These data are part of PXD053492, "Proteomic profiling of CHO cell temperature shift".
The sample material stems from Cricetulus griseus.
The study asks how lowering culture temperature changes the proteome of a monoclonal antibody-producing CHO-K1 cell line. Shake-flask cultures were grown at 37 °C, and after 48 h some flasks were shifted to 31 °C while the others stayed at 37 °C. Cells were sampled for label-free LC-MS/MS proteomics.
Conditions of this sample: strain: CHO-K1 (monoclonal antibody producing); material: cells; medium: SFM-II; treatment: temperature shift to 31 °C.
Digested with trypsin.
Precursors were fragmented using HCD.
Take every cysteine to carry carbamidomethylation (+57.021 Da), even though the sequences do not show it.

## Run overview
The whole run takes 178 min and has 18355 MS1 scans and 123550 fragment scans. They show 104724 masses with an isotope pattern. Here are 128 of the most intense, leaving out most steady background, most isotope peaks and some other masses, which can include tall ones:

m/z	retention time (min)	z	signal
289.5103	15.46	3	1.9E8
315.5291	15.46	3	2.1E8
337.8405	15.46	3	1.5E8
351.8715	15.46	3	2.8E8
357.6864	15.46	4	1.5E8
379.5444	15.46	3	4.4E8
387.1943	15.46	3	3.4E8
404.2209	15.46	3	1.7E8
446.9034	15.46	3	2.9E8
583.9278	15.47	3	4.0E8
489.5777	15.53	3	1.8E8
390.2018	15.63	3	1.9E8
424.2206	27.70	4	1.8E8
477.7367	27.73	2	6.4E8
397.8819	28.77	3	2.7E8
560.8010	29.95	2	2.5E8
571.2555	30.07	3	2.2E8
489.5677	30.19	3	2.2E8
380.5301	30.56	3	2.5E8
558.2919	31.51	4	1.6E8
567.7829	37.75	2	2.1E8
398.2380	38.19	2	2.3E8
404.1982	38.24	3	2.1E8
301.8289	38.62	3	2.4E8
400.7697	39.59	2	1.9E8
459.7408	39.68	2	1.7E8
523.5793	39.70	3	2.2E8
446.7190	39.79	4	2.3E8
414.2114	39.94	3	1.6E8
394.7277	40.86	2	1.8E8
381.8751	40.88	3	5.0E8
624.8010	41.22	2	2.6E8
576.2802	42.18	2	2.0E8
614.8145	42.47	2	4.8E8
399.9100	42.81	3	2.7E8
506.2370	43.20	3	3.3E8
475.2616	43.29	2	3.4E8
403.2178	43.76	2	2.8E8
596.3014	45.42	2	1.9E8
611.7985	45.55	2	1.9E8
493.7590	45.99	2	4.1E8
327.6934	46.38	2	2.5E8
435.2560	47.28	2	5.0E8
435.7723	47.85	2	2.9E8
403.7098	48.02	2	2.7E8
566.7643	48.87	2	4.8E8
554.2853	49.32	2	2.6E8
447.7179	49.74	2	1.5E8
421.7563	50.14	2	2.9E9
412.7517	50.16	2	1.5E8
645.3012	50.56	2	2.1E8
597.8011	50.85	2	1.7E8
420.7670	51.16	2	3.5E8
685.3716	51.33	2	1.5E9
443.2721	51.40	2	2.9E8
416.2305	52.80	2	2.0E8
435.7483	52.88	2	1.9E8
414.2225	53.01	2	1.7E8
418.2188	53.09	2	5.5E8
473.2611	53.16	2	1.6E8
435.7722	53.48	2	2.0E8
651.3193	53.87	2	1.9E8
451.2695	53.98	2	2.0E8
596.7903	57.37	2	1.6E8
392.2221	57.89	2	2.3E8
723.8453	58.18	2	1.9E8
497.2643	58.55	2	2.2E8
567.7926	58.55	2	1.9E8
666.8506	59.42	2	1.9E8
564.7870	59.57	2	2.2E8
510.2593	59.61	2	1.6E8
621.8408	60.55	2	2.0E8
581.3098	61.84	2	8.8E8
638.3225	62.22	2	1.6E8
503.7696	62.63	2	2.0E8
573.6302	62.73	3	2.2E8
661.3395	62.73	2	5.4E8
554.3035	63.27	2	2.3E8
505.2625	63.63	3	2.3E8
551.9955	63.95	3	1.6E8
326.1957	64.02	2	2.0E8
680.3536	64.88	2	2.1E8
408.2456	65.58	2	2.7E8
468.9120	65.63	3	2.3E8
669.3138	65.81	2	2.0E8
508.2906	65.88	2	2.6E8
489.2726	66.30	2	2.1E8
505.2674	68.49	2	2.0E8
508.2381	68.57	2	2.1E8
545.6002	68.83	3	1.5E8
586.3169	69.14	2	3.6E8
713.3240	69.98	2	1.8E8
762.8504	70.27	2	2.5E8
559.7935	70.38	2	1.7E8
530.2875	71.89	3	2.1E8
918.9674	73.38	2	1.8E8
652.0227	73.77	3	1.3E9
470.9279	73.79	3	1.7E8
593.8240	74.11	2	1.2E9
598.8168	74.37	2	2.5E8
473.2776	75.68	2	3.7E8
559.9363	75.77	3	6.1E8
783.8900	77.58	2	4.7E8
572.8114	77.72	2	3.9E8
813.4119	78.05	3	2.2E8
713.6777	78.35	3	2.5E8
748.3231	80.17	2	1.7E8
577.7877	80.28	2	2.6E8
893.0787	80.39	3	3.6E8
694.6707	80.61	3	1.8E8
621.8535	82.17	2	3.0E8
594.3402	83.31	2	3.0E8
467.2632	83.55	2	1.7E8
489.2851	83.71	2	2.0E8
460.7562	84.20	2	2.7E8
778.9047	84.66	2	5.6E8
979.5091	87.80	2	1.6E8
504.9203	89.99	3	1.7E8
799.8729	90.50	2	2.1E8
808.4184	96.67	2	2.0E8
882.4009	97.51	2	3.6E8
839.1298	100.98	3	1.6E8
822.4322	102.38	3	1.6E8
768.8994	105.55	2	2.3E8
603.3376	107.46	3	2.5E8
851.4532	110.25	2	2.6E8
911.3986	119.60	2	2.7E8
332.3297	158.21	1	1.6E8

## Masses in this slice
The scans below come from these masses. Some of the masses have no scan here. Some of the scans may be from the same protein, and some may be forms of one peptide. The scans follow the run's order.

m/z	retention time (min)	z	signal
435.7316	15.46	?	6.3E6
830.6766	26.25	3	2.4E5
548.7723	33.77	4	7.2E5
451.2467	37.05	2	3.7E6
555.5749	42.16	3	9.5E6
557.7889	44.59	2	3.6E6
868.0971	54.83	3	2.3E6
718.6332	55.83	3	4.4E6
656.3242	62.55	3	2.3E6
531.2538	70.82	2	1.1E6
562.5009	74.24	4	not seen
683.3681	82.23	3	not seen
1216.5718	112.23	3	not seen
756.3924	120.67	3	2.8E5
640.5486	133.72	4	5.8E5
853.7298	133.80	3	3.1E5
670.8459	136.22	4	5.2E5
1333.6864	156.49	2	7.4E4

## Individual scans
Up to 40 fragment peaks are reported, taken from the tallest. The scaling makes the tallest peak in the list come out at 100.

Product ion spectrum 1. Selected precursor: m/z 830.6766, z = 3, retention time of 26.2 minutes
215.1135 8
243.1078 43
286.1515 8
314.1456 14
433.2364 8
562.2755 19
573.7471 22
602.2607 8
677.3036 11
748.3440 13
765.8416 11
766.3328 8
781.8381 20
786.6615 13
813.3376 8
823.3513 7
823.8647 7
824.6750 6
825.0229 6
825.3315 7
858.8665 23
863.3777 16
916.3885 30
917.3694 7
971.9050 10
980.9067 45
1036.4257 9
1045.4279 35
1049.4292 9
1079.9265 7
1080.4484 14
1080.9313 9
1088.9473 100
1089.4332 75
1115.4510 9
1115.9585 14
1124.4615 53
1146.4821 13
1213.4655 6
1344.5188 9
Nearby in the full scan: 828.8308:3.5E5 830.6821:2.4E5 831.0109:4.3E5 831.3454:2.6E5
Candidates, best first:
  GGQASEEDADRNGGPGEDADEGQTK (prob. 99%)
From: Cell growth-regulating nucleolar protein (Lyar, G3GWE6)
Assignments: 1088.9473 (y21^2); 1124.4615 (y22^2); 980.9067 (y19^2); 243.1078 (b3); 1045.4279 (y20^2); 916.3885 (y18^2); 858.8665 (y17^2); 573.7471 (y11^2); 562.2755 (y5); 863.3777 (y8); 314.1456 (b4); 1115.9585 (y22-NH3^2); 1080.4484 (y21-NH3^2); 1146.4821 (y11); 748.3440 (y7); 765.8416 (y15^2); 677.3036 (y6); 971.9050 (y19-H2O^2); 1036.4257 (y20-H2O^2); 1344.5188 (b14); 1115.4510 (y22-H2O^2); 1049.4292 (y10); 215.1135 (a3); 433.2364 (y4); 286.1515 (a4); 602.2607 (y12^2); 823.3513 (y16^2); 1079.9265 (y21-H2O^2); 1213.4655 (b12-NH3); 824.6750 (p-H2O^3)

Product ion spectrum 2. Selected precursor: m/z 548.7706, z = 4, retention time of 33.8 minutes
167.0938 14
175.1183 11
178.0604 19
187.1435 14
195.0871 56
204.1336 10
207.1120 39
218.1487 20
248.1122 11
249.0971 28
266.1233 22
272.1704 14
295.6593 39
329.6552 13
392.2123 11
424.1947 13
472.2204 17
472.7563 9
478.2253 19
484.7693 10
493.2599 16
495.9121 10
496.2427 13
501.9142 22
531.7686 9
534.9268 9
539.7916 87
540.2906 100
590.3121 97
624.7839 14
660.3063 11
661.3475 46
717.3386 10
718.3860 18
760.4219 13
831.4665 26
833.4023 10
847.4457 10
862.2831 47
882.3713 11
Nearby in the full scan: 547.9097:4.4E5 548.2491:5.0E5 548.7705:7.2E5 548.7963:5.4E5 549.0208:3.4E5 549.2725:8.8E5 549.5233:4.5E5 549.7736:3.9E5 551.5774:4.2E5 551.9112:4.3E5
Candidates, best first:
  GHASAPHFGKEEPSVAPTSTGK (prob. 99%)
From: Mimitin, mitochondrial (Ndufaf2, G3GV17)
Assignments: 590.3121 (y6); 195.0871 (b2); 661.3475 (y7); 295.6593 (y6^2); 266.1233 (b3); 478.2253 (b14^3); 493.2599 (y5); 624.7839 (b12^2); 167.0938 (a2); 424.1947 (b5); 329.6552 (b7^2); 760.4219 (y8); 248.1122 (b3-H2O); 392.2123 (y4); 204.1336 (y2); 847.4457 (y9); 534.9268 (b16^3); 472.7563 (y10^2)

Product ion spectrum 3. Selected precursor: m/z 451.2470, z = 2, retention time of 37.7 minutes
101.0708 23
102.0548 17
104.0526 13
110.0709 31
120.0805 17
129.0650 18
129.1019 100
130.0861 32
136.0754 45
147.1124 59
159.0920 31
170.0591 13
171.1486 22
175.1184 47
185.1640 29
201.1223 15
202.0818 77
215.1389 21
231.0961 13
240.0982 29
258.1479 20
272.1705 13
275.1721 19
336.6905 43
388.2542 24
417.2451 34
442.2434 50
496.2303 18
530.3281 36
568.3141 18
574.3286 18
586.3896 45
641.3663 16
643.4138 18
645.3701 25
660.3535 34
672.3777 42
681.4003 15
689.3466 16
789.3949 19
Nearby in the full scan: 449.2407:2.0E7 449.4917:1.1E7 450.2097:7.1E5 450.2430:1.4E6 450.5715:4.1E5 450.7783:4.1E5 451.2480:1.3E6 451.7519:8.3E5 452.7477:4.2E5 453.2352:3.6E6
Candidates, best first:
  QQAWIQK (prob. 99%)
From: Cell growth-regulating nucleolar protein (Lyar, G3GWE6)
Assignments: 129.1019 (y1-H2O); 147.1124 (y1); 442.2434 (p-H2O^2); 130.0861 (y1-NH3); 159.0920 (Imm-W); 240.0982 (b2-NH3); 645.3701 (y5); 388.2542 (y3); 101.0708 (a1); 275.1721 (y2); 574.3286 (y4); 496.2303 (b4-H2O)

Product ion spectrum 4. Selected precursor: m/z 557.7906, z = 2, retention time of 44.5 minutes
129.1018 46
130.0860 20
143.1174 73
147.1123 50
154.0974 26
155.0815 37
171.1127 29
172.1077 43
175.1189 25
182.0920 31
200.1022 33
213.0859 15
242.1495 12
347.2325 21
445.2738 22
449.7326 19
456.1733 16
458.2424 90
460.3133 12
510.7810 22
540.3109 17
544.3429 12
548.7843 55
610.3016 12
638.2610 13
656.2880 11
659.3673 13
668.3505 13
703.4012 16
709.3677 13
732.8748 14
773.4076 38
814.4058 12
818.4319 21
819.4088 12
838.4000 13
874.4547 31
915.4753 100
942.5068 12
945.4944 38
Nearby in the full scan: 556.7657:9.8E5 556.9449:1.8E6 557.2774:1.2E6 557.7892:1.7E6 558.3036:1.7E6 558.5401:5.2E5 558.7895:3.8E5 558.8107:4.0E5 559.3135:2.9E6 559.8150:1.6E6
Candidates, best first:
  QAPDNEISIK (prob. 99%)
From: Cell growth-regulating nucleolar protein (Lyar, G3GWE6)
Assignments: 915.4753 (y8); 458.2424 (y8^2); 548.7843 (p-H2O^2); 147.1123 (y1); 129.1018 (y1-H2O); 172.1077 (a2); 200.1022 (b2); 182.0920 (b2-H2O); 818.4319 (y7); 347.2325 (y3); 130.0860 (y1-NH3); 449.7326 (y8-NH3^2); 456.1733 (int(PDNE)); 703.4012 (y6); 213.0859 (int(PD)); 460.3133 (y4); 656.2880 (int(PDNEIS))
Probably mixed in: GIATNDVGIQK (2+, m/z 558.31): 171.1127 (b2); 242.1495 (b3); 445.2738 (y4); 544.3429 (y5); 945.4944 (y9)

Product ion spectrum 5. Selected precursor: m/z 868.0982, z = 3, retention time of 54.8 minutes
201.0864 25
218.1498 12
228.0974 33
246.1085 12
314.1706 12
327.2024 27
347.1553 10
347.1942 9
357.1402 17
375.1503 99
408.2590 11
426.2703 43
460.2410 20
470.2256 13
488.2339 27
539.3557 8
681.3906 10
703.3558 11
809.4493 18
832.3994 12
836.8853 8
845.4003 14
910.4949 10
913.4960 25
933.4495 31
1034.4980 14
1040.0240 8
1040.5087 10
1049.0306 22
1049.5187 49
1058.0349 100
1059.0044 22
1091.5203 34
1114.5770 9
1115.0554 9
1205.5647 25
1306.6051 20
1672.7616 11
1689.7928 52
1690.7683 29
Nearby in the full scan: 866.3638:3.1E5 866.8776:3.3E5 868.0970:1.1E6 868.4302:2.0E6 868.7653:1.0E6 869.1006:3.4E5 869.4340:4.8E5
Candidates, best first:
  SSAEIPTKVPSAQTNGTTEEQVEAK (prob. 99%)
From: Cell growth-regulating nucleolar protein (Lyar, G3GWE6)
Assignments: 1058.0349 (y20^2); 375.1503 (b4); 1689.7928 (y16); 1049.5187 (y20-NH3^2); 426.2703 (int(PTKV)); 1091.5203 (y10); 228.0974 (b3-H2O); 933.4495 (y8); 327.2024 (int(PTK)); 488.2339 (b5); 201.0864 (int(AE)); 913.4960 (b9); 1205.5647 (y11); 1049.0306 (y20-H2O^2); 1306.6051 (y12); 460.2410 (a5); 357.1402 (b4-H2O); 1034.4980 (y9); 845.4003 (y16^2); 470.2256 (b5-H2O); 246.1085 (b3); 832.3994 (y7); 314.1706 (int(AEI)); 218.1498 (y2); 1672.7616 (y16-NH3); 703.3558 (y6); 347.1553 (a4); 347.1942 (y3); 1114.5770 (y21^2); 836.8853 (y16-NH3^2)

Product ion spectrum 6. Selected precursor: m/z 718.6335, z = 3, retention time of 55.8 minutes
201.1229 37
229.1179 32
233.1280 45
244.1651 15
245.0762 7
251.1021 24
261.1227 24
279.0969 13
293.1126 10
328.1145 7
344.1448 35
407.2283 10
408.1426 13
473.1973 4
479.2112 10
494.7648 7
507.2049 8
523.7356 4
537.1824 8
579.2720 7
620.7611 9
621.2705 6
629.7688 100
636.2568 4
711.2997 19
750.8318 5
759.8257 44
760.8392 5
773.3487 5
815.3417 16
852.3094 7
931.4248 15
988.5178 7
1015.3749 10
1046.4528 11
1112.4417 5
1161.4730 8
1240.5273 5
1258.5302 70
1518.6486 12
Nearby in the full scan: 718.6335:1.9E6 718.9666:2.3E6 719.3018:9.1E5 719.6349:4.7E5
Candidates, best first:
  VEDYEPYPDDGTGHGDYPK (prob. 99%)
From: NADH dehydrogenase [ubiquinone] 1 beta subcomplex subunit 8, mitochondrial (Ndufb8, A0A8C2LC04)
Assignments: 629.7688 (y12^2); 1258.5302 (y12); 233.1280 (int(PY-CO)); 759.8257 (y14^2); 201.1229 (a2); 344.1448 (b3); 229.1179 (b2); 251.1021 (int(DY-CO)); 261.1227 (int(PY)); 711.2997 (y13^2); 815.3417 (y15-H2O^2); 244.1651 (y2); 931.4248 (y9); 279.0969 (int(DY)); 408.1426 (int(EDY)); 1518.6486 (y14); 1046.4528 (y10); 479.2112 (a4); 407.2283 (y3); 293.1126 (int(YE)); 620.7611 (y12-H2O^2); 537.1824 (int(EDYE)); 1161.4730 (y11); 507.2049 (b4); 328.1145 (int(PDD)); 579.2720 (y5); 245.0762 (int(ED)); 1240.5273 (y12-H2O); 773.3487 (y7)

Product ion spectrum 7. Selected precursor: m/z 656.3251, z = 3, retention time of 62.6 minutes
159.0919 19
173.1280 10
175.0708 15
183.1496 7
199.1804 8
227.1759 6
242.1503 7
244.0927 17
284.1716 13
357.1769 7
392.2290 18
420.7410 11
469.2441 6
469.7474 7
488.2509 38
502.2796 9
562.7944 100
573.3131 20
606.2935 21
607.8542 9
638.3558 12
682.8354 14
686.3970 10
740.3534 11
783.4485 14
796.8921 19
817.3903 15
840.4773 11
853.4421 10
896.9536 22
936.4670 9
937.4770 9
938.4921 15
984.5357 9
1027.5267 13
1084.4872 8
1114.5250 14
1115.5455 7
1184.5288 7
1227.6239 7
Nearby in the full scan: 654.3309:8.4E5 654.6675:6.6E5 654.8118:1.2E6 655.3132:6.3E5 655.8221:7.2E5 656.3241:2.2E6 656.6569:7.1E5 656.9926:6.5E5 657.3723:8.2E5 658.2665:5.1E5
Candidates, best first:
  SSSILDHNEGSGPLAFAHK (prob. 99%)
From: Dual specificity protein phosphatase 12 (Dusp12, A0A8C2QH88)
Assignments: 896.9536 (y17^2); 573.3131 (y5); 796.8921 (y15^2); 392.2290 (y7^2); 244.0927 (b3-H2O); 175.0708 (b2); 682.8354 (y13^2); 783.4485 (y7); 284.1716 (y2); 420.7410 (y8^2); 840.4773 (y8); 740.3534 (b7); 853.4421 (y16^2); 686.3970 (y6); 984.5357 (y10); 502.2796 (y4); 199.1804 (int(IL-CO)); 1227.6239 (y12); 357.1769 (b4-H2O); 1184.5288 (b12); 227.1759 (int(IL))

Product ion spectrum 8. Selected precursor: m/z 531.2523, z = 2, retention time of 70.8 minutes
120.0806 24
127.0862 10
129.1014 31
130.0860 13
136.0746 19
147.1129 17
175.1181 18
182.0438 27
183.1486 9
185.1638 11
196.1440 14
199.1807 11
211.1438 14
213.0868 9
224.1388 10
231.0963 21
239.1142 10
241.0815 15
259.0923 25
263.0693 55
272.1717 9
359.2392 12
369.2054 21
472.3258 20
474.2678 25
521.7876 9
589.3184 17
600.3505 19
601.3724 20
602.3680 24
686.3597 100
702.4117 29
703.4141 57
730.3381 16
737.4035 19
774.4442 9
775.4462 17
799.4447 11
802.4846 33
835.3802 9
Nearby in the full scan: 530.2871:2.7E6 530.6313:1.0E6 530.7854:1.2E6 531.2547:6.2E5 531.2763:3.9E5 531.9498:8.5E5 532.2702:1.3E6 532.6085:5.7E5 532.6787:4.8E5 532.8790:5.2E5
Candidates, best first:
  DM[+15.9949]LPGPYPR (prob. 90%)
From: NADH dehydrogenase [ubiquinone] 1 beta subcomplex subunit 8, mitochondrial (Ndufb8, A0A8C2LC04)
Assignments: 686.3597 (y6); 263.0693 (b2); 136.0746 (Imm-Y); 175.1181 (y1); 799.4447 (y7); 272.1717 (y2)

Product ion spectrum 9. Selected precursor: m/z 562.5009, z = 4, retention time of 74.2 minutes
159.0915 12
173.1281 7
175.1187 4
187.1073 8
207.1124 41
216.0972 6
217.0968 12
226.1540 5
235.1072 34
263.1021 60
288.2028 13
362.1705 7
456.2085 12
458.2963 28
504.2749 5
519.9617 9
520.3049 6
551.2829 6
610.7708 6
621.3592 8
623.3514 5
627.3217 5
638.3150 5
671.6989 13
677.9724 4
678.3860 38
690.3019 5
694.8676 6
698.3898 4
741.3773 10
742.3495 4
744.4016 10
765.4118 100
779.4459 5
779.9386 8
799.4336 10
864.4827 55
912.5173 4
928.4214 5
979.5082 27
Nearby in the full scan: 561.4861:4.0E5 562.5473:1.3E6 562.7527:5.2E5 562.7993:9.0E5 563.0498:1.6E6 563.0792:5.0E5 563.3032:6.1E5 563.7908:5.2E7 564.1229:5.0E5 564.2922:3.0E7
Candidates, best first:
  SQQERDPWYEWDHSDLR (prob. 90%)
From: NADH dehydrogenase [ubiquinone] 1 beta subcomplex subunit 8, mitochondrial (Ndufb8, A0A8C2LC04)
Assignments: 288.2028 (y2); 456.2085 (y7-NH3^2); 159.0915 (Imm-W); 216.0972 (b2); 610.7708 (y9^2); 627.3217 (y5); 928.4214 (y7); 742.3495 (y6); 175.1187 (y1); 677.9724 (y15^3)

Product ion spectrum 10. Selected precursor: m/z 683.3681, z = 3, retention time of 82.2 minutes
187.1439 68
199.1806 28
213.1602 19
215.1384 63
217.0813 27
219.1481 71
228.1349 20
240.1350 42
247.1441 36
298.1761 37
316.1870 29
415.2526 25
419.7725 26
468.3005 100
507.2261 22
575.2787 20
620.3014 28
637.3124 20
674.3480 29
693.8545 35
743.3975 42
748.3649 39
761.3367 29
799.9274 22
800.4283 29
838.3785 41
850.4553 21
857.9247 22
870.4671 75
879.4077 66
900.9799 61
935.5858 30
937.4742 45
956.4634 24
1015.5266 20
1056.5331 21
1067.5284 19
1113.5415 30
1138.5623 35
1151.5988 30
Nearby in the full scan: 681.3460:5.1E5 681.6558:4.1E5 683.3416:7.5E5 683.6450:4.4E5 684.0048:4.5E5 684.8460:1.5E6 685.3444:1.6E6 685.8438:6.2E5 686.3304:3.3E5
Candidates, best first:
  VFTTLVLCDKPVVSESPR at M+1 (prob. 99%)
From: Superkiller complex protein 2 (Skiv2l, A0A9J7H9J6)
Assignments: 870.4671 (y8); 219.1481 (a2); 900.9799 (y16^2); 298.1761 (int(TTL-H2O)); 247.1441 (b2); 693.8545 (y12^2); 674.3480 (y6); 800.4283 (y14^2 13C); 316.1870 (int(TTL)); 415.2526 (int(TTLV)); 799.9274 (y14^2); 850.4553 (y15^2); 637.3124 (y11^2); 575.2787 (y5)

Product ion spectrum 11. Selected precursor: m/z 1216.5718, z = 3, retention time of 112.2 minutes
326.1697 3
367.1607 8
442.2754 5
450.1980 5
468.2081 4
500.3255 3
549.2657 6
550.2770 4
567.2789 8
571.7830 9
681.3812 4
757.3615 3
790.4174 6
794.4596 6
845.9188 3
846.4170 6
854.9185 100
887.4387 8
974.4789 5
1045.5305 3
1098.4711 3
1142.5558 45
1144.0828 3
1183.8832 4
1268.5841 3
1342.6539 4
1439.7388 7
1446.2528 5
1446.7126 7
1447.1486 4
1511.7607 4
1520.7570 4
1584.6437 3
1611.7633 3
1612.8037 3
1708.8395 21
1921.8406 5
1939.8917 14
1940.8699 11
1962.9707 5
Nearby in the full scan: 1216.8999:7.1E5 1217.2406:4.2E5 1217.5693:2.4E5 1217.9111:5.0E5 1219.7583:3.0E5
Candidates, best first:
  LLEPLDLGGGDEDESEAAGAPPGDTVPASPCSTPLGR (prob. 90%)
From: Superkiller complex protein 2 (Skiv2l, A0A9J7H9J6)
Assignments: 854.9185 (y17^2); 1142.5558 (y11); 1708.8395 (y17); 1939.8917 (b20); 571.7830 (y11^2); 887.4387 (y8); 567.2789 (int(PPGDTV)); 367.1607 (int(PPGD)); 846.4170 (y17-NH3^2); 794.4596 (b7); 974.4789 (y9); 442.2754 (y4); 1921.8406 (b20-H2O); 468.2081 (int(PPGDT)); 681.3812 (b6); 1342.6539 (y13); 845.9188 (y17-H2O^2); 326.1697 (int(PLD)); 1611.7633 (y16)

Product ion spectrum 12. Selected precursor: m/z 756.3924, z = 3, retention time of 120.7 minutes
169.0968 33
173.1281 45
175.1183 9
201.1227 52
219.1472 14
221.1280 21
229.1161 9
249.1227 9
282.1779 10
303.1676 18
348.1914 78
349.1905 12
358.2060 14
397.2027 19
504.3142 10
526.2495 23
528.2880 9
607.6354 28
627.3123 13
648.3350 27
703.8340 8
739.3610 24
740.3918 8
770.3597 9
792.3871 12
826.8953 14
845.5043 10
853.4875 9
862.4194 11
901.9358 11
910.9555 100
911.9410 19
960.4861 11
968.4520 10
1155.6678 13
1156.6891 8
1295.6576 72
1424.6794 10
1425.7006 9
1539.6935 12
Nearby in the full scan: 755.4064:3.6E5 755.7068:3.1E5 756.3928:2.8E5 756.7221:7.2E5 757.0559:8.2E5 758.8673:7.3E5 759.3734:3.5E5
Candidates, best first:
  SLFVPALDEPETDLLSHLDR (prob. 90%)
From: Dual specificity protein phosphatase 12 (Dusp12, A0A8C2QH88)
Assignments: 910.9555 (y16^2); 348.1914 (b3); 1295.6576 (y11); 201.1227 (b2); 173.1281 (a2); 169.0968 (int(PA)); 648.3350 (y11^2); 526.2495 (int(PALDE)); 826.8953 (y14^2); 627.3123 (y5); 901.9358 (y16-H2O^2); 960.4861 (y17^2); 862.4194 (y15^2); 282.1779 (int(PAL)); 1424.6794 (y12); 770.3597 (y13^2); 175.1183 (y1); 853.4875 (y7); 229.1161 (int(LD)); 740.3918 (y6)

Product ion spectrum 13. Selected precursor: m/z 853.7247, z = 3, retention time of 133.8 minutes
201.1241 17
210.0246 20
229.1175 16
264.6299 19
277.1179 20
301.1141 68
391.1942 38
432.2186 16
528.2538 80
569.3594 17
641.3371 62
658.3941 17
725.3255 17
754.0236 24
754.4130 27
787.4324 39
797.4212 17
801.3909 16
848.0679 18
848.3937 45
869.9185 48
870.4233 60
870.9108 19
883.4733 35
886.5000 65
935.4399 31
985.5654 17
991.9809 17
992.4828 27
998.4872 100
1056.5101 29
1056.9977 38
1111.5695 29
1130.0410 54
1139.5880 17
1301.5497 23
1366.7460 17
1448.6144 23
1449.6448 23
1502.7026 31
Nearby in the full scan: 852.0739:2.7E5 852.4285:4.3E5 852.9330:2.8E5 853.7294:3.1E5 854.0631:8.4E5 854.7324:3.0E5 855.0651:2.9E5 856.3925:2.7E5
Candidates, best first:
  NGEFELMHVDEFIDELLHSER (prob. 99%)
From: Pre-mRNA-splicing factor 38A (Prpf38a, G3GW00)
Assignments: 998.4872 (y8); 528.2538 (y4); 301.1141 (b3); 641.3371 (y5); 870.4233 (y14^2 13C); 1130.0410 (y18^2); 869.9185 (y14^2); 391.1942 (y3); 883.4733 (y7); 1502.7026 (y12); 935.4399 (y15^2); 1111.5695 (y9); 1056.5101 (y17^2); 992.4828 (y16^2 13C); 754.4130 (y6); 1448.6144 (b12); 1301.5497 (b11); 277.1179 (int(EF)); 264.6299 (y4^2); 848.0679 (p-NH3^3); 201.1241 (int(ID-CO)); 991.9809 (y16^2); 801.3909 (y13^2); 229.1175 (int(ID))

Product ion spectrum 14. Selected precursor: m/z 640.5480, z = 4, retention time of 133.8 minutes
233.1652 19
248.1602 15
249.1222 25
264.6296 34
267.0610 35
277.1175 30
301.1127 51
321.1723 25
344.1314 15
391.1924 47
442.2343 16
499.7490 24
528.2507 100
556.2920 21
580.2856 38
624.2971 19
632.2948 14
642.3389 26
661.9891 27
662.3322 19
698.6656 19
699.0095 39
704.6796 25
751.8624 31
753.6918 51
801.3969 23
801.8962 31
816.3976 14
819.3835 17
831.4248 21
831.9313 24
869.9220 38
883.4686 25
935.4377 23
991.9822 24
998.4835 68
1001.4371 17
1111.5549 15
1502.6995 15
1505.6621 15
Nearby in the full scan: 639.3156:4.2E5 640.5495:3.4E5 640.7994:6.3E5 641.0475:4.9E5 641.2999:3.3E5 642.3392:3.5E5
Same neutral mass as scan 13, in a different charge state and at about the same time. Recurring here: that scan's y7, y8, y9, y12, y13^2, y14^2, y15^2 and y16^2.
Candidates, best first:
  NGEFELMHVDEFIDELLHSER (prob. 99%)
From: Pre-mRNA-splicing factor 38A (Prpf38a, G3GW00)
Assignments: 528.2507 (y4); 998.4835 (y8); 301.1127 (b3); 753.6918 (y18^3); 391.1924 (y3); 869.9220 (y14^2); 580.2856 (y14^3); 264.6296 (y4^2); 801.8962 (y13^2 13C); 751.8624 (y12^2); 277.1175 (int(EF)); 321.1723 (y5^2); 249.1222 (int(EF-CO)); 704.6796 (y17^3); 883.4686 (y7); 991.9822 (y16^2); 499.7490 (y8^2); 801.3969 (y13^2); 935.4377 (y15^2); 556.2920 (y9^2); 442.2343 (y7^2); 1502.6995 (y12); 1111.5549 (y9)

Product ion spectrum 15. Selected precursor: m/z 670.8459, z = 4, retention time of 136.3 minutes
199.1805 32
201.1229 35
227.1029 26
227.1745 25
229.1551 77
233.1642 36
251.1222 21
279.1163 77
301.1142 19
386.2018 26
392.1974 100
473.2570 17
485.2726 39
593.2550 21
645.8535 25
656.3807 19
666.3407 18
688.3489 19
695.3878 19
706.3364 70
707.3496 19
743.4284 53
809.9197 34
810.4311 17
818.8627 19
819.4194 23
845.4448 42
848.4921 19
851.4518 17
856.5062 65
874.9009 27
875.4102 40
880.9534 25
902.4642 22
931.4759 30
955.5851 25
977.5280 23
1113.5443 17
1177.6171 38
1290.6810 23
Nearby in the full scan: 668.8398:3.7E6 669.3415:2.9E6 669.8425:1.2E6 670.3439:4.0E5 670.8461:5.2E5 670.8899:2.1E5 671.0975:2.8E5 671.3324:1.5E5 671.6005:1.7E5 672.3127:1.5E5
Candidates, best first:
  DGKYELLTAANDVIAEEIKDLMTK (prob. 90%)
From: General transcription factor IIH subunit 3 (Gtf2h3, A0A8C2QJU0)
Assignments: 706.3364 (b6); 845.4448 (y15^2); 1177.6171 (y10); 809.9197 (y14^2); 931.4759 (y17^2); 645.8535 (y11^2); 880.9534 (y16^2); 1290.6810 (y11); 977.5280 (y8); 819.4194 (b7); 902.4642 (b8-H2O); 593.2550 (b5); 301.1142 (int(AND)); 695.3878 (y12^2); 848.4921 (y7); 666.3407 (p-H2O^4)

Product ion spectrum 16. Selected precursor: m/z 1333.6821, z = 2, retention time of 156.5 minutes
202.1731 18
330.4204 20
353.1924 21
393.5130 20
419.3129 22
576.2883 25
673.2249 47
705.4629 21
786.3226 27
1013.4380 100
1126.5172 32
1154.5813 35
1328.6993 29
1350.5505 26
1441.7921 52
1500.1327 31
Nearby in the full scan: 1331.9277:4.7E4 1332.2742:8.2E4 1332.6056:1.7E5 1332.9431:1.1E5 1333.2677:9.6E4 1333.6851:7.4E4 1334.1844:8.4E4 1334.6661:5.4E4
Candidates, best first:
  [+42.0106]-AADEDELNLLVIIVDTNPIWWGK (prob. 90%)
From: General transcription factor IIH subunit 3 (Gtf2h3, A0A8C2QJU0)
Assignments: 1013.4380 (b9); 1441.7921 (y12); 673.2249 (b6); 1126.5172 (b10); 1328.6993 (y11); 786.3226 (b7); 576.2883 (y4)

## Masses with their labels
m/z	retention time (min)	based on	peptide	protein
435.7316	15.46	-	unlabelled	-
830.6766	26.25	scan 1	GGQASEEDADRNGGPGEDADEGQTK	Lyar
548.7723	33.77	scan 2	GHASAPHFGKEEPSVAPTSTGK	Ndufaf2
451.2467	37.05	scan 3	QQAWIQK	Lyar
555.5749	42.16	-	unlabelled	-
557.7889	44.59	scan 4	QAPDNEISIK	Lyar
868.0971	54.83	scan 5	SSAEIPTKVPSAQTNGTTEEQVEAK	Lyar
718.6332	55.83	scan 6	VEDYEPYPDDGTGHGDYPK	Ndufb8
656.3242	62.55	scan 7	SSSILDHNEGSGPLAFAHK	Dusp12
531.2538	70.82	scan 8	DM[+15.9949]LPGPYPR	Ndufb8
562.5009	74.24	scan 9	SQQERDPWYEWDHSDLR	Ndufb8
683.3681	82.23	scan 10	VFTTLVLCDKPVVSESPR at M+1	Skiv2l
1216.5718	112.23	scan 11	LLEPLDLGGGDEDESEAAGAPPGDTVPASPCSTPLGR	Skiv2l
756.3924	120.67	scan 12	SLFVPALDEPETDLLSHLDR	Dusp12
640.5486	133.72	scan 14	NGEFELMHVDEFIDELLHSER	Prpf38a
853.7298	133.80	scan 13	NGEFELMHVDEFIDELLHSER	Prpf38a
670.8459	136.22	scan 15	DGKYELLTAANDVIAEEIKDLMTK	Gtf2h3
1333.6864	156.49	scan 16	[+42.0106]-AADEDELNLLVIIVDTNPIWWGK	Gtf2h3

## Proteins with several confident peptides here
- Scans 1, 3, 4 and 5: 4 peptides of Cell growth-regulating nucleolar protein (Lyar, G3GWE6). These scans cover residues 74-80, 156-180, 243-267 and 324-333 of its 382 residues.
- Scans 6, 8 and 9: 3 peptides of NADH dehydrogenase [ubiquinone] 1 beta subcomplex subunit 8, mitochondrial (Ndufb8, A0A8C2LC04). These scans cover residues 35-43, 59-77 and 82-98 of its 186 residues.
- Scans 7 and 12: 2 peptides of Dual specificity protein phosphatase 12 (Dusp12, A0A8C2QH88). These scans cover residues 76-95 and 230-248 of its 339 residues.
- Scans 10 and 11: 2 peptides of Superkiller complex protein 2 (Skiv2l, A0A9J7H9J6). These scans cover residues 214-250 and 876-893 of its 1253 residues.
- Scans 15 and 16: 2 peptides of General transcription factor IIH subunit 3 (Gtf2h3, A0A8C2QJU0). These scans cover residues 2-24 and 99-122 of its 309 residues.